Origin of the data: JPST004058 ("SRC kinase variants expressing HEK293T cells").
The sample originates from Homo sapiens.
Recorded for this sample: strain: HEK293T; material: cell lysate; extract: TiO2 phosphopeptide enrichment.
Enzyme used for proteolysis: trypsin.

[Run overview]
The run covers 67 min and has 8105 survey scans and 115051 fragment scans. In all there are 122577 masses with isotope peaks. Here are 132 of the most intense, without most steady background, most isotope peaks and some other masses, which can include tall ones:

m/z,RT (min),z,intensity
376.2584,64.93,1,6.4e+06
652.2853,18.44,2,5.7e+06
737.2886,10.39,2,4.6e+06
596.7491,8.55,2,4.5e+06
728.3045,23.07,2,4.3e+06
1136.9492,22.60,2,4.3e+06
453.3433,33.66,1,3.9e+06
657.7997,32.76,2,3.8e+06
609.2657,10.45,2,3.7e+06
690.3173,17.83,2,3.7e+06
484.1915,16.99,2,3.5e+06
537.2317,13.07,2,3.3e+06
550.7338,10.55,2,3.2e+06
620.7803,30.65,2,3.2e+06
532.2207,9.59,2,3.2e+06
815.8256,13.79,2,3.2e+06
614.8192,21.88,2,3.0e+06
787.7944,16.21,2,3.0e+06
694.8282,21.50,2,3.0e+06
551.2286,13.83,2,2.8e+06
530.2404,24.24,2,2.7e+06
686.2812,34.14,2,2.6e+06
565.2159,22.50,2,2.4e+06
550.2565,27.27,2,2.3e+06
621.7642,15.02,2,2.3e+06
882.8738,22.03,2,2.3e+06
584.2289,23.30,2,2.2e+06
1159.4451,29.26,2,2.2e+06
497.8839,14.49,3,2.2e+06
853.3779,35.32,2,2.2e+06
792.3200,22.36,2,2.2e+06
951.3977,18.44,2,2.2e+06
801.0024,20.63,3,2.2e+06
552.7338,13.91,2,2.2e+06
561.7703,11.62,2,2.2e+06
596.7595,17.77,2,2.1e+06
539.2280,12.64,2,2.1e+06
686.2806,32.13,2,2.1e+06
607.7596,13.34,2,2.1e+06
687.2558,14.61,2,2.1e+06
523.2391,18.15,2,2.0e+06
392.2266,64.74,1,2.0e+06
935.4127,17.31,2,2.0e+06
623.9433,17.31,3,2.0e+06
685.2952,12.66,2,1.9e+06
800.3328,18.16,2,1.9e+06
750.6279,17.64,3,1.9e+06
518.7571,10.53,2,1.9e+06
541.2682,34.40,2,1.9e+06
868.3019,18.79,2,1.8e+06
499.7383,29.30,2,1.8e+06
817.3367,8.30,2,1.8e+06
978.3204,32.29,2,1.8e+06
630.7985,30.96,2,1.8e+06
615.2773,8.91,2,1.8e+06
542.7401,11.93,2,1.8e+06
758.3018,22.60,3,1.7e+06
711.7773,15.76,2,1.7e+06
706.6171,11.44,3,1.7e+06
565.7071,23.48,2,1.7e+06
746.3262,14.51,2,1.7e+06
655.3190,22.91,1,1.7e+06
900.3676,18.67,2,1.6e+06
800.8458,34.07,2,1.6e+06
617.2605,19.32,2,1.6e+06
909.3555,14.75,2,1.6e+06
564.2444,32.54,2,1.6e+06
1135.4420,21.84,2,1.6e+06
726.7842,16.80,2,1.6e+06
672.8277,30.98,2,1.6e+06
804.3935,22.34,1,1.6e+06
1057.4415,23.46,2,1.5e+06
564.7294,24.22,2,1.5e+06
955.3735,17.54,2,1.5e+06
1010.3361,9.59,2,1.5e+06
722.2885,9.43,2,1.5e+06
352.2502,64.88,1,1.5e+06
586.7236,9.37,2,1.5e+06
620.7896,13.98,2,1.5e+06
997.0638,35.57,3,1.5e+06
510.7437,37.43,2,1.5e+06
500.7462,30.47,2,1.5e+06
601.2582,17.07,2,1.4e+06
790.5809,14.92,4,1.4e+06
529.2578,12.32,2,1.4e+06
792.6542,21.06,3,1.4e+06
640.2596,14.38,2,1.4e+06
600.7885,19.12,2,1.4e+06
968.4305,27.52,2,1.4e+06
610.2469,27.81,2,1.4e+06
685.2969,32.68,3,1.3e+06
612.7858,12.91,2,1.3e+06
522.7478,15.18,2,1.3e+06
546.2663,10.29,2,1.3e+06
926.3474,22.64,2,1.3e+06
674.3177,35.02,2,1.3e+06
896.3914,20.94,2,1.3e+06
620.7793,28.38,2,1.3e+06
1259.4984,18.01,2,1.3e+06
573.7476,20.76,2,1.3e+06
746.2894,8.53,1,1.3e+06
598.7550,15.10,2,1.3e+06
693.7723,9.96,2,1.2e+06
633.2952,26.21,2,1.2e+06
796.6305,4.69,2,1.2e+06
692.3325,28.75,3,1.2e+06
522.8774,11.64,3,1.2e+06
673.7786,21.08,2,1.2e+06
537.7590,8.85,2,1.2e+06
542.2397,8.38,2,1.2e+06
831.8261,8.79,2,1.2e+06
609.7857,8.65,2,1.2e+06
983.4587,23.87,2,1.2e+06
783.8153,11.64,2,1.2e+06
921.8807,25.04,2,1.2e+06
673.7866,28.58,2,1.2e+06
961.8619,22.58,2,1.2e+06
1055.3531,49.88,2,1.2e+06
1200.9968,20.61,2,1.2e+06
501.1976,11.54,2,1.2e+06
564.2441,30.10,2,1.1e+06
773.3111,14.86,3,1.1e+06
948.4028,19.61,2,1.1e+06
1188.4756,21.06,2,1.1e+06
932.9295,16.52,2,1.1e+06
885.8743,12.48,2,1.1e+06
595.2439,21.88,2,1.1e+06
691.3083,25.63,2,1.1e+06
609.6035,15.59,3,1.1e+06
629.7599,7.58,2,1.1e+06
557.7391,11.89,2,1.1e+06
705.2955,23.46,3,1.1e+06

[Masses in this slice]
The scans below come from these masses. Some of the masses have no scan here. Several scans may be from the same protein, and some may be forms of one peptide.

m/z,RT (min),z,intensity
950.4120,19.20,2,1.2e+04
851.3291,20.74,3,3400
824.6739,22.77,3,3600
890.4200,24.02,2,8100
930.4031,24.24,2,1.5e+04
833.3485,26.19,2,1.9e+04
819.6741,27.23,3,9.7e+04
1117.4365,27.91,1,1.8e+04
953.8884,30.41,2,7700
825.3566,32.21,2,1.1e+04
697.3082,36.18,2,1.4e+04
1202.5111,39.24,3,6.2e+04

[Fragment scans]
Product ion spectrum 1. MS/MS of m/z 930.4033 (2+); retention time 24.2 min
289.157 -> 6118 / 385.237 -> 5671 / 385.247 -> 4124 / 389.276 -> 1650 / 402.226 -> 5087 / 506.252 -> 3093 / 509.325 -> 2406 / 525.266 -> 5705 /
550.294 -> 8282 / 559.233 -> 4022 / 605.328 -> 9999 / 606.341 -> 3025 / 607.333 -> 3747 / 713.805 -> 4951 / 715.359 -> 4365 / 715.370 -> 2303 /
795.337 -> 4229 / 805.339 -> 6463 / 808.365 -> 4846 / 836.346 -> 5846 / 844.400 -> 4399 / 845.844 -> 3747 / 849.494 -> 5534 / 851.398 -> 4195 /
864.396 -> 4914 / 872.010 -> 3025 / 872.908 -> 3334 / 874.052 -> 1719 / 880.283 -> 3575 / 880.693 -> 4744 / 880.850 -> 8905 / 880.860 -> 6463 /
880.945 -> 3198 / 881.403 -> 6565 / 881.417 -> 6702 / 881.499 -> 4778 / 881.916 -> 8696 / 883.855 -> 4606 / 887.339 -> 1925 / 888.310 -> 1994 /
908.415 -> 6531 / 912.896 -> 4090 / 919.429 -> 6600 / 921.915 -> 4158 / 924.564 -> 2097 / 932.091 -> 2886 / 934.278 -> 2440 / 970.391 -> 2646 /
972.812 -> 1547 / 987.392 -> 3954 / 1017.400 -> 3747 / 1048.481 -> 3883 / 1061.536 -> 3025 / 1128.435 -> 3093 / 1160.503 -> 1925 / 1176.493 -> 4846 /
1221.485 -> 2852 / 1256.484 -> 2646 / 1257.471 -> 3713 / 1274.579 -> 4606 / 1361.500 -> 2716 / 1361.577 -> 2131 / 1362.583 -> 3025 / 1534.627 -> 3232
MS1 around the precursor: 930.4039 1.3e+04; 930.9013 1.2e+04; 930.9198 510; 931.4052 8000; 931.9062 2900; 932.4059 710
Fragment matches: y5 = 605.328; y7 +S(ph)D = 887.339; y11 = 1361.500; y15^2 = 880.860; b4 = 385.247; b7 +NSE = 715.359; b8 +E = 844.400; y10-98 = 1176.493; y10-18 = 1256.484; y10-17 = 1257.471; y14-18^2 = 836.346; parent-98^2 = 881.417; parent-98^2 13C = 881.916
Ranking:
1. VATLNSEEES(ph)DPPTYK (prob. 99%)
From: Vigilin (HDLBP, Q00341)

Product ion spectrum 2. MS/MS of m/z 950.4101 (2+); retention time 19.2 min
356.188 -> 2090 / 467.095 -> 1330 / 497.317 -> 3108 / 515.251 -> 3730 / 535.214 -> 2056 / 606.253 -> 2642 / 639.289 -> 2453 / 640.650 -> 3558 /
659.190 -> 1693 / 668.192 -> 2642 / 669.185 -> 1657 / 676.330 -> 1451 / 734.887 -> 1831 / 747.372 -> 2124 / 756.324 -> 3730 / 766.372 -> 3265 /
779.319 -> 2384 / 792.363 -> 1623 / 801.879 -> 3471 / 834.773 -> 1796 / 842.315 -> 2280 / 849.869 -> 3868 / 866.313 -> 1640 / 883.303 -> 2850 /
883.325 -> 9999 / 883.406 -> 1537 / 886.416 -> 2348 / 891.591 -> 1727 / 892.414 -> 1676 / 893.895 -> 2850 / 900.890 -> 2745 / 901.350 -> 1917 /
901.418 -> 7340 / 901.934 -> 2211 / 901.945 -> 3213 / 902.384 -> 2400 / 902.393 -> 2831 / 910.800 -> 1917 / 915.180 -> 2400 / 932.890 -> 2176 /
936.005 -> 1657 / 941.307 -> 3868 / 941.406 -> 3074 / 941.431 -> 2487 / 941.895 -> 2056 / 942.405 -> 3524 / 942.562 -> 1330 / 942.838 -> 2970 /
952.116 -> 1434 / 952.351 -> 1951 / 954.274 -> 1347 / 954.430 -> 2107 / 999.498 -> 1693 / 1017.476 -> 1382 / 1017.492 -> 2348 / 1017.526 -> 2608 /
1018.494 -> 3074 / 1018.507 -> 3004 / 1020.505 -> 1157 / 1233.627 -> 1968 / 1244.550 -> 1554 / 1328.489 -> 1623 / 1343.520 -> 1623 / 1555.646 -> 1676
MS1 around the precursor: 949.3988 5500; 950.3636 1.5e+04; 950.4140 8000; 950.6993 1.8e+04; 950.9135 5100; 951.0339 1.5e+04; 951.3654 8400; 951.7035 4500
Fragment matches: y6 = 676.330; y9 +PPF = 1017.492; y14^2 = 766.372; y15^2 +S(ph) = 849.869; b6 = 668.192; b8 +SK = 883.325; y9-18 = 999.498; parent-98^2 = 901.418; parent-18^2 = 941.406; parent-17^2 = 941.895
Ranking:
1. NSS(ph)PSDSKPPFSQGQEK (prob. 70%)
2. NS(ph)SPSDSKPPFSQGQEK (prob. 10%)
From: Ubiquitin carboxyl-terminal hydrolase 54 (USP54, Q70EL1), if the peptide is right

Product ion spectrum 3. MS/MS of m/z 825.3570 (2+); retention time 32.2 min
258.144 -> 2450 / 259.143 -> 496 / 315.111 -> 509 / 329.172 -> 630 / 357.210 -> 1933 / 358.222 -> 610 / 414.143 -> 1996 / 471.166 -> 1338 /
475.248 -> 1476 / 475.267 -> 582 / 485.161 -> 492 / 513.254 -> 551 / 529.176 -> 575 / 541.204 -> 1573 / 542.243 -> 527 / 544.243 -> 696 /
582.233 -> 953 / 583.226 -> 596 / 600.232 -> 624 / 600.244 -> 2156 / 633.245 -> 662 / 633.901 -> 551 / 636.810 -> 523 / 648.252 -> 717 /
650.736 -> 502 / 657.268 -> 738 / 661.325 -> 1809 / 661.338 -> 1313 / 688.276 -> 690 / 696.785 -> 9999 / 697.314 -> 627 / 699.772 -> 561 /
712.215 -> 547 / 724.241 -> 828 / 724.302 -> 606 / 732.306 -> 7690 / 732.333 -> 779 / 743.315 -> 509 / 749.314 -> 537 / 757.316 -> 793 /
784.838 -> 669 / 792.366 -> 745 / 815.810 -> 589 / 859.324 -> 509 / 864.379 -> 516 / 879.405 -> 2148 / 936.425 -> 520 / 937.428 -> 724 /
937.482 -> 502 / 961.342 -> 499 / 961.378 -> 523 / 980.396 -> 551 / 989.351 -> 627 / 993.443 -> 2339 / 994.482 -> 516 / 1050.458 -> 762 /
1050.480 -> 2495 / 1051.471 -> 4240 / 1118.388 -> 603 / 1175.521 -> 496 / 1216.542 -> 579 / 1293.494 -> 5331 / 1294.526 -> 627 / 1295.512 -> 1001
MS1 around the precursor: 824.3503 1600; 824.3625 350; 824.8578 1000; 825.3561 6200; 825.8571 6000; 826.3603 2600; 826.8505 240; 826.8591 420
Fragment matches: y4 = 475.248; y5 +W = 661.325; y6 +M = 792.366; y7 +S = 879.405; y8 +G = 936.425; y9 +G = 993.443; y10 +G = 1050.458; y11 +Y(ph) = 1293.494; y12^2 +V = 696.785; y13^2 +A = 732.306; b3 +SVA = 258.144; b4 +V = 357.210; b5 +Y(ph) = 600.244; b6 +G = 657.268; y12-17^2 = 688.276; b5-18 = 582.233; internal AVY(ph) = 414.143; internal AVY(ph)G = 471.166
Ranking:
1. SVAVY(ph)GGGSMWEQAK (prob. 99%)
From: ATP-dependent RNA helicase DDX42 (DDX42, Q86XP3)

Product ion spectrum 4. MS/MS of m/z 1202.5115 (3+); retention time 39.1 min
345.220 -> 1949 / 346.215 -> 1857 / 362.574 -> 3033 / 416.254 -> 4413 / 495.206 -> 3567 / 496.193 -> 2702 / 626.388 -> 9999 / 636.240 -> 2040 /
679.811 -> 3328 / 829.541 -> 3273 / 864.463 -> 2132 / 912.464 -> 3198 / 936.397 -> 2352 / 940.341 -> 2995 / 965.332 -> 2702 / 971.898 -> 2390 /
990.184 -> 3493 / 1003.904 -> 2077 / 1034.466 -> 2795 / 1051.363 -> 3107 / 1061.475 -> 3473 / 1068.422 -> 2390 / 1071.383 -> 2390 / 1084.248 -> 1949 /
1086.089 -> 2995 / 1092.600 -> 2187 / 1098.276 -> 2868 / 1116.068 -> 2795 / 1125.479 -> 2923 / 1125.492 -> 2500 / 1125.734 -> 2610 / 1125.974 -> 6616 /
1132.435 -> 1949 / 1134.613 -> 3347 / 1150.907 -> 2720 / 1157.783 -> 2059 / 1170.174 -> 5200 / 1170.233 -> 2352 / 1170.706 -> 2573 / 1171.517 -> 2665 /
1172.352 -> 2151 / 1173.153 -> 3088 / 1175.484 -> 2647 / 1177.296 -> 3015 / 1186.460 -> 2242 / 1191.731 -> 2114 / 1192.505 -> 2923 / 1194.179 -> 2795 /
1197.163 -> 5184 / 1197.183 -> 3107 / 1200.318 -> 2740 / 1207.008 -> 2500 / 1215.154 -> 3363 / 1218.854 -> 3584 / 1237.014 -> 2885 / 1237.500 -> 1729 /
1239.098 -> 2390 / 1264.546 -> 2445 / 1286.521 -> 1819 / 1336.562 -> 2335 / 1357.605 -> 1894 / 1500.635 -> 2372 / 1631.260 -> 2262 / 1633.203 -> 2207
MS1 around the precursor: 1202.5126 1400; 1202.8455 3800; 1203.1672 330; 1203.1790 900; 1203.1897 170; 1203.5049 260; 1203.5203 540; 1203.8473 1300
Fragment matches: y3 +PTK = 345.220; y4 +A = 416.254; y6 +PI = 626.388; y9 +DGN = 912.464; y21^2 = 1237.014; y22^2 +V = 1286.521; b10 = 1034.466; y10-18 = 1061.475
Ranking:
1. YMAENPTAGVVQEEEEDNLEYDS(ph)DGNPIAPTK (prob. 30%)
2. YMAENPTAGVVQEEEEDNLEY(ph)DSDGNPIAPTK (prob. 30%)
From: ATP-dependent RNA helicase DDX42 (DDX42, Q86XP3), if the peptide is right

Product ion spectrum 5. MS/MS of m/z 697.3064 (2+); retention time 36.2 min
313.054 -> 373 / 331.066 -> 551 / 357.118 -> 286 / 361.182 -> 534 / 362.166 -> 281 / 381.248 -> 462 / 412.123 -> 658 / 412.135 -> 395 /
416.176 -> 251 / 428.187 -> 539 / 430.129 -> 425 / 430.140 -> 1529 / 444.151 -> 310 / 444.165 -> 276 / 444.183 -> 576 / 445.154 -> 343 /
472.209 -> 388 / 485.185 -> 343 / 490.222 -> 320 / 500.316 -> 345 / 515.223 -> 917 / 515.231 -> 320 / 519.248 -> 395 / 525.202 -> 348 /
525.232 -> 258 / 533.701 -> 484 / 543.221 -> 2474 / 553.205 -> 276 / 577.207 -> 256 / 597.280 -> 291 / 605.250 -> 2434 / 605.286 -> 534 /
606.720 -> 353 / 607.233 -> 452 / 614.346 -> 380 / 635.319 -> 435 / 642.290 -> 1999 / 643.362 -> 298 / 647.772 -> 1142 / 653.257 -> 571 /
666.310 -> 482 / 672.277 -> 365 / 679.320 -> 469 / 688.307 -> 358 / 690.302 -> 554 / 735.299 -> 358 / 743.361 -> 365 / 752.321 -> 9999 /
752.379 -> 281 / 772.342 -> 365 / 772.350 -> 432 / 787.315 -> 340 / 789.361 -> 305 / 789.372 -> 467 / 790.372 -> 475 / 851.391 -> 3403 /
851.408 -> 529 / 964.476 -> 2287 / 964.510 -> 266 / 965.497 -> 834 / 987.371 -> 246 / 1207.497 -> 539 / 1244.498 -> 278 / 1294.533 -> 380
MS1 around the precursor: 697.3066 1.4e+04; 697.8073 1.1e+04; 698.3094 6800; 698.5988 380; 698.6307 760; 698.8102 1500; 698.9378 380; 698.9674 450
Fragment matches: y3 +ADR = 361.182; y4 +E = 490.222; y5 +D = 605.250; y6 +F = 752.321; y7 +V = 851.391; y8 +L = 964.476; y9 +Y(ph) = 1207.497; y10 +S = 1294.533; y10^2 = 647.772; b3 +VSY(ph) = 430.140; b4 +L = 543.221; b5 +V = 642.290; b6 +F = 789.361; y4-18 = 472.209; y6-17 = 735.299; b3-18 = 412.123; b4-18 = 525.202; a4 = 515.223; parent-18^2 = 688.307; internal SY(ph) = 331.066; internal Y(ph)L = 357.118; internal SY(ph)L = 444.151
Ranking:
1. VSY(ph)LVFDEADR (prob. 99%)
From: ATP-dependent RNA helicase DDX42 (DDX42, Q86XP3)

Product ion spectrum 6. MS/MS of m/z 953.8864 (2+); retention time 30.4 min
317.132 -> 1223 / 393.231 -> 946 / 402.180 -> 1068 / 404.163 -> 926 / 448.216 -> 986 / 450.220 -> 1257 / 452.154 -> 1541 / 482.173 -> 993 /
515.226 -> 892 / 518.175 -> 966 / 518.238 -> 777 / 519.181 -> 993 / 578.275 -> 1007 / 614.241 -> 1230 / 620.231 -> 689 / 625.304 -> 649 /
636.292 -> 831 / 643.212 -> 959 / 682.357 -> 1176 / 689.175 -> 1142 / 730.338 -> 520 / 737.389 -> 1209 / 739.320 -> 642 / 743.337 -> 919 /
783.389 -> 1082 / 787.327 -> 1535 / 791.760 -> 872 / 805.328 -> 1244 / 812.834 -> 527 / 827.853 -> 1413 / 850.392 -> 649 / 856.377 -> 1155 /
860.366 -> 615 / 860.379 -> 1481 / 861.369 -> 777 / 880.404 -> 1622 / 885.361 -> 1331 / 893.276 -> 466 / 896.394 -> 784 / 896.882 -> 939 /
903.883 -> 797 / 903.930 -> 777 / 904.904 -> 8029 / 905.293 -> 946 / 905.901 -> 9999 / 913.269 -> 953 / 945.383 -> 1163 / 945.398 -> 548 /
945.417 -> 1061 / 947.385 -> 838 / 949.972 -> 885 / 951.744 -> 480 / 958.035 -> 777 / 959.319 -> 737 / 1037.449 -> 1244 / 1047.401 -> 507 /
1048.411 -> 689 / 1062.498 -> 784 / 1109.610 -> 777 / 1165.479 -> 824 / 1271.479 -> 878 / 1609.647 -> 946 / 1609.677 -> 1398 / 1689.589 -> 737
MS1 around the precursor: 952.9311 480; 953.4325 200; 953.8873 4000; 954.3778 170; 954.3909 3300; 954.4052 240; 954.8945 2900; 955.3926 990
Fragment matches: y6 = 636.292; y8 +PF = 880.404; y9 +S(ph) = 1047.401; y14 = 1609.677; y14^2 = 805.328; y15^2 +C(cam) = 885.361; b4 = 518.175; b7 +TQL = 860.366; b10 +S(ph)PF = 1271.479; y10-98 = 1062.498; parent-98^2 = 904.904; parent-17^2 = 945.383
Ranking:
1. HC(cam)GYTQLS(ph)PFSEDSAK (prob. 90%)
From: Ubiquitin carboxyl-terminal hydrolase 54 (USP54, Q70EL1)

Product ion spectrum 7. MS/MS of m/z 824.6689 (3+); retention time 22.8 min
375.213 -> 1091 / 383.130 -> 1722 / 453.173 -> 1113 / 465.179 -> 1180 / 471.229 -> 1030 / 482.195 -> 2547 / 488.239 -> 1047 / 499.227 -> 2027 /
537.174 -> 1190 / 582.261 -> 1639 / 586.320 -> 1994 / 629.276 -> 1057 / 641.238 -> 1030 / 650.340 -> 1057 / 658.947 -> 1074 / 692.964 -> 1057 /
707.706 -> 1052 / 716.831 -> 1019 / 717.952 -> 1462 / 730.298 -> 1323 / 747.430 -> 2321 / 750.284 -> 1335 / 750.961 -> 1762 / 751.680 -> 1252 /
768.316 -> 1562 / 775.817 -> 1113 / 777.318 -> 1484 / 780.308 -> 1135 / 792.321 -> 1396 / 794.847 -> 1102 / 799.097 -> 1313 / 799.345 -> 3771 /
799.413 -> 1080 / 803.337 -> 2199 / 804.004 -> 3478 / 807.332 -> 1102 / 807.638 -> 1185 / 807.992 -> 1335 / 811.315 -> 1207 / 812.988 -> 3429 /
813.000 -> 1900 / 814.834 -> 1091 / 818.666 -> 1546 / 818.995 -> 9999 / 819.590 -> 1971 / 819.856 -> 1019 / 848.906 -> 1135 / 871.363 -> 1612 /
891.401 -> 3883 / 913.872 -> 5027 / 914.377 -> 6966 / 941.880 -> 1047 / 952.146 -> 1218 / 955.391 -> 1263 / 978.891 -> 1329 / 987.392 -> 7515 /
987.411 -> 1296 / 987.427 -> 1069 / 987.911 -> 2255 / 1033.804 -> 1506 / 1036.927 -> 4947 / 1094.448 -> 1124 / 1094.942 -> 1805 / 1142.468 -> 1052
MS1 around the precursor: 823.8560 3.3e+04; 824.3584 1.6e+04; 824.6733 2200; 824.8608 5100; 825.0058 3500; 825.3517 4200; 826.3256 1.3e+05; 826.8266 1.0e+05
Fragment matches: y9 = 891.401; y16^2 = 913.872; y17^2 +M(ox) = 987.392; y18^2 +V = 1036.927; b5 = 499.227; y8-17 = 777.318; y17-64^2 = 955.391; b4-17 = 383.130; b5-17 = 482.195; b6-64 = 582.261; a5 = 471.229; parent-64^3 = 803.337; parent-18^3 = 818.666; parent-17^3 = 818.995; y16^2 13C = 914.377
Ranking:
1. GNNNVM(ox)SNYEAY(ph)KPSTGAMGDR (prob. 30%)
2. GNNNVM(ox)SNY(ph)EAYKPSTGAMGDR (prob. 30%)
From: ATP-dependent RNA helicase DDX42 (DDX42, Q86XP3), if the peptide is right

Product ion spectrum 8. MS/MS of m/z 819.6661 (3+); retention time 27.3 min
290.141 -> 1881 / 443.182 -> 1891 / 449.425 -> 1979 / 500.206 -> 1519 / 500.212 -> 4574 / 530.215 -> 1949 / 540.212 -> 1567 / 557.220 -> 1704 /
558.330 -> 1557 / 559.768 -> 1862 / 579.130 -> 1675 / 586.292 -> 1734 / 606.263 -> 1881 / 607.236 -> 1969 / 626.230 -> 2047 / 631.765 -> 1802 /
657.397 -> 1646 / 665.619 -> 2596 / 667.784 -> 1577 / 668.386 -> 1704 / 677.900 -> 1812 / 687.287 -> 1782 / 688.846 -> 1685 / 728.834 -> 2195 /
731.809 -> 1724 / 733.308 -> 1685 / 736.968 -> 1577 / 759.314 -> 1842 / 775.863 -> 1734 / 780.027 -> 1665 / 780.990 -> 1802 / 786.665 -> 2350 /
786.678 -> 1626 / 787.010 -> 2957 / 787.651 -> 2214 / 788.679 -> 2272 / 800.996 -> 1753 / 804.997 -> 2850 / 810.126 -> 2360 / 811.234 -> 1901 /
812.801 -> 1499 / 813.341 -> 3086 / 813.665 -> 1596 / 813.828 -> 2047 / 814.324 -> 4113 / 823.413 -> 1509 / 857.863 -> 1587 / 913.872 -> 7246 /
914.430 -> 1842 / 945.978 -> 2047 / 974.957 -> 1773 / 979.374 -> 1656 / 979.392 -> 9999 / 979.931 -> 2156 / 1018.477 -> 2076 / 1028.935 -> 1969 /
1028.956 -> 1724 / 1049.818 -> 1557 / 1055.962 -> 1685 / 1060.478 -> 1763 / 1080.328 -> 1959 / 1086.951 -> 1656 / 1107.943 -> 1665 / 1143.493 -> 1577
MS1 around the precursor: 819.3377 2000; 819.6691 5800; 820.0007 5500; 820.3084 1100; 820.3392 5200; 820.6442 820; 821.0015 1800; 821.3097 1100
Fragment matches: y2 +DR = 290.141; y6 = 606.263; y11^2 = 631.765; y13^2 +EA = 731.809; y14^2 +Y = 813.341; y16^2 +SN = 913.872; y17^2 +M = 979.392; y18^2 +V = 1028.935; b5 = 500.212; y18-98^2 = 979.931; b8-18 = 814.324; parent-98^3 = 787.010; parent-18^3 = 813.665
Ranking:
1. GN(deam)NNVMSNYEAYKPS(ph)TGAMGDR (prob. 20%)
2. GNN(deam)NVMSNYEAYKPS(ph)TGAMGDR (prob. 15%)
3. GNNN(deam)VMSNYEAYKPS(ph)TGAMGDR (prob. 10%)
From: ATP-dependent RNA helicase DDX42 (DDX42, Q86XP3), if the peptide is right

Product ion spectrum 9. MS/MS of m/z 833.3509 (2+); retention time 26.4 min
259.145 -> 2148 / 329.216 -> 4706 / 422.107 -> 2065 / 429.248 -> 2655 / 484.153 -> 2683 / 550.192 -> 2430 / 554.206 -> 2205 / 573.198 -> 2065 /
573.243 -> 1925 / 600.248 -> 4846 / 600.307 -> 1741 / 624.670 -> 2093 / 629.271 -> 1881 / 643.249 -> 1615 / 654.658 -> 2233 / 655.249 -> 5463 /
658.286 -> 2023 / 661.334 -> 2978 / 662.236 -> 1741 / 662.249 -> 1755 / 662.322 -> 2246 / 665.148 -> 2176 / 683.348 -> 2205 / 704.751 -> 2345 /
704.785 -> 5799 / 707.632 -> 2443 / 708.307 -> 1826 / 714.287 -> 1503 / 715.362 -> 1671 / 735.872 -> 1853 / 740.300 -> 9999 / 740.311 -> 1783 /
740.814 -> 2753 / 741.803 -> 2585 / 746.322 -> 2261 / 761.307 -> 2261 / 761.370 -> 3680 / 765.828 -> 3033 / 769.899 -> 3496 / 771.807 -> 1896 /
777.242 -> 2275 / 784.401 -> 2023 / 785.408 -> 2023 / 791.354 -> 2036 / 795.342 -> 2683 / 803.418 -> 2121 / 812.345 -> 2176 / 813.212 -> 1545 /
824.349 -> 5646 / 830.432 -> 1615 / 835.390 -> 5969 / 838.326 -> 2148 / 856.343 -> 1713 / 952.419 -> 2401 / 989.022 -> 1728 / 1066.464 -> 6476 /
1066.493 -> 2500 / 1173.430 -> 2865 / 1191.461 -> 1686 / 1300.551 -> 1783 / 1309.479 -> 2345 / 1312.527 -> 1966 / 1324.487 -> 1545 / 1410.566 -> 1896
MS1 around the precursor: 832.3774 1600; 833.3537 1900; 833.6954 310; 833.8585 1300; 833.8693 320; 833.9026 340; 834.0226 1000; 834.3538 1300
Relative to scan 3, this peptide measures about 15.99 Da heavier. Shared peaks include that scan's b5 and y5. Shifted by that mass, divided by the ion's charge: that scan's y8 to 952.419, y10 to 1066.464, y11 to 1309.479, y12^2 to 704.785, y13^2 to 740.300.
Fragment matches: y5 = 661.334; y8 +GSM(ox) = 952.419; y10 +GG = 1066.464; y11 +Y(ph) = 1309.479; y11^2 = 655.249; y12^2 +V = 704.785; y13^2 +A = 740.300; b5 = 600.248; b7 +GG = 714.287; b11 = 1191.461; y6-17 = 791.354; y13-64^2 = 708.307; b11-18 = 1173.430; parent-18^2 = 824.349
Ranking:
1. SVAVY(ph)GGGSM(ox)WEQAK (prob. 99%)
From: ATP-dependent RNA helicase DDX42 (DDX42, Q86XP3)

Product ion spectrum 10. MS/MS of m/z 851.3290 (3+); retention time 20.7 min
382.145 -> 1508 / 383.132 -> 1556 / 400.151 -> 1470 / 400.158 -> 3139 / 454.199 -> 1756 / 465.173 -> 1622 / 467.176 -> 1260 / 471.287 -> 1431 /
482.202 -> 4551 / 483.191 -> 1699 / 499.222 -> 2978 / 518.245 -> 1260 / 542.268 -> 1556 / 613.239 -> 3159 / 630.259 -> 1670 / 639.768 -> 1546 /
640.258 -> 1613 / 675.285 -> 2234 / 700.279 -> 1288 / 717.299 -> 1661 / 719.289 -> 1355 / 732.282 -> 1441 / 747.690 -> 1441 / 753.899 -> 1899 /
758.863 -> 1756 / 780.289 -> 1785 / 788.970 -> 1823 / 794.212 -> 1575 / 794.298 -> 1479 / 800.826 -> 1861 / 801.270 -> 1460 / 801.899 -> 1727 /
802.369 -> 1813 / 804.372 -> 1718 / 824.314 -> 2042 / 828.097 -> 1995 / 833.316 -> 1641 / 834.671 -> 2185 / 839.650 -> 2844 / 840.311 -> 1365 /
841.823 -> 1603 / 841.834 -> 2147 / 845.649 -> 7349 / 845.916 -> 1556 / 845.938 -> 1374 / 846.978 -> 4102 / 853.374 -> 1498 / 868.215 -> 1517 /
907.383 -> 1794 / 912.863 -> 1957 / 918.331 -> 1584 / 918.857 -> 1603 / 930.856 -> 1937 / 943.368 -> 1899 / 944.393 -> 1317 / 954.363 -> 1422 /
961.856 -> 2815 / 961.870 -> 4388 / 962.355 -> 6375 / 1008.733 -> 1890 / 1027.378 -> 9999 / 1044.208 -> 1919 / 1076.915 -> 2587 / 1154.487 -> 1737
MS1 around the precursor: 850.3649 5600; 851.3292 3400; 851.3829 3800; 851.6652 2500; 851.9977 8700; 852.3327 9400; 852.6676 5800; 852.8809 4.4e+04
Fragment matches: y9 = 907.383; y9^2 = 454.199; y10^2 +K = 518.245; y11^2 +Y(ph) = 639.768; y12^2 +A = 675.285; y15^2 +NY(ph)E = 918.331; y16^2 +S = 961.856; y17^2 +M = 1027.378; y18^2 +V = 1076.915; b4 = 400.158; b5 +V = 499.222; b6 +M = 630.259; b7 +S = 717.299; b4-18 = 382.145; b4-17 = 383.132; b5-17 = 482.202; b6-17 = 613.239; b7-17 = 700.279; parent-17^3 = 845.649; y16^2 13C = 962.355
Ranking:
1. GNNNVMSNY(ph)EAY(ph)KPSTGAM(ox)GDR (prob. 90%)
From: ATP-dependent RNA helicase DDX42 (DDX42, Q86XP3)

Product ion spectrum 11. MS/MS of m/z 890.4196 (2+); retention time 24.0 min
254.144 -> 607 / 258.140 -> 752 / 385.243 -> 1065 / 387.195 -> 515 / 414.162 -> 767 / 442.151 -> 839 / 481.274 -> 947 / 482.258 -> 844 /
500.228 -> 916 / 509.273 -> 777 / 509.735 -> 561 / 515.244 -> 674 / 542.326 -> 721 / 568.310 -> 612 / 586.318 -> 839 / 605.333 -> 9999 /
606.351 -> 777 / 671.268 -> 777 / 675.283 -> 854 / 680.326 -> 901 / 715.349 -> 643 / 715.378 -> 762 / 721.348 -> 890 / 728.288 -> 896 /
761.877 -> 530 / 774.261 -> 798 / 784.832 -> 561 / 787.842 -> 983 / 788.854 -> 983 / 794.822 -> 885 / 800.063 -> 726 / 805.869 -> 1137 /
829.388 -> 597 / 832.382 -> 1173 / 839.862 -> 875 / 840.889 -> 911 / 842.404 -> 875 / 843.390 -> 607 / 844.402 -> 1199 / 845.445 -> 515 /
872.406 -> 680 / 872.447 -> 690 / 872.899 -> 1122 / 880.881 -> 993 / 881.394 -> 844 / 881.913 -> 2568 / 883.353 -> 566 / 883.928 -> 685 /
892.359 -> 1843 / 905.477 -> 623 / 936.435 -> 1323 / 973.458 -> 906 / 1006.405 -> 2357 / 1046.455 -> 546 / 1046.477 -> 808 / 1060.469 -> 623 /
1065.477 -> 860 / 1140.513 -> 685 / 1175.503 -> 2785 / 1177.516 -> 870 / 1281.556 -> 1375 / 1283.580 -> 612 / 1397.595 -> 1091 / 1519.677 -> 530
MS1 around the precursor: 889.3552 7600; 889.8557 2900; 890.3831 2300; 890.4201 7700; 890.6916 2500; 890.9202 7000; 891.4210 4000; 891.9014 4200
Relative to scan 1, the neutral mass is about 79.97 Da lighter. Recurring here: that scan's b4, b7, b8 and y5. Shifted by that mass, divided by the ion's charge: that scan's y11 to 1281.556, y15^2 to 840.889.
Fragment matches: y5 = 605.333; y8 +ESD = 936.435; y9 +E = 1065.477; y11 +SE = 1281.556; y15^2 = 840.889; b4 = 385.243; b6 +NS = 586.318; b7 +E = 715.349; b8 +E = 844.402; b9 +E = 973.458; b10 +S = 1060.469; b11 +D = 1175.503; y15-17^2 = 832.382; b5-18 = 481.274; b5-17 = 482.258; b6-18 = 568.310; parent-17^2 = 881.913
Ranking:
1. VATLNSEEESDPPTYK (prob. 99%)
From: Vigilin (HDLBP, Q00341)

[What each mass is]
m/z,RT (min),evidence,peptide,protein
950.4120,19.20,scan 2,NSS(ph)PSDSKPPFSQGQEK (uncertain),"USP54, if the peptide is right"
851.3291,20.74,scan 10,GNNNVMSNY(ph)EAY(ph)KPSTGAM(ox)GDR,DDX42
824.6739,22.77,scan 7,GNNNVM(ox)SNYEAY(ph)KPSTGAMGDR (only a guess),"DDX42, if the peptide is right"
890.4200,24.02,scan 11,VATLNSEEESDPPTYK,HDLBP
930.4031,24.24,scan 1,VATLNSEEES(ph)DPPTYK,HDLBP
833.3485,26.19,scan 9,SVAVY(ph)GGGSM(ox)WEQAK,DDX42
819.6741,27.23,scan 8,GN(deam)NNVMSNYEAYKPS(ph)TGAMGDR (only a guess),"DDX42, if the peptide is right"
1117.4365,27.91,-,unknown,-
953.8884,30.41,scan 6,HC(cam)GYTQLS(ph)PFSEDSAK,USP54
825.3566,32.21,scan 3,SVAVY(ph)GGGSMWEQAK,DDX42
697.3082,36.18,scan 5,VSY(ph)LVFDEADR,DDX42
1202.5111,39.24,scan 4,YMAENPTAGVVQEEEEDNLEYDS(ph)DGNPIAPTK (only a guess),"DDX42, if the peptide is right"

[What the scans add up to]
- Scans 3, 5, 9 and 10: 3 peptides of ATP-dependent RNA helicase DDX42 (DDX42, Q86XP3). These scans cover residues 357-371, 401-411 and 674-695 of its 938 residues. Scans 4, 7 and 8 may belong here too.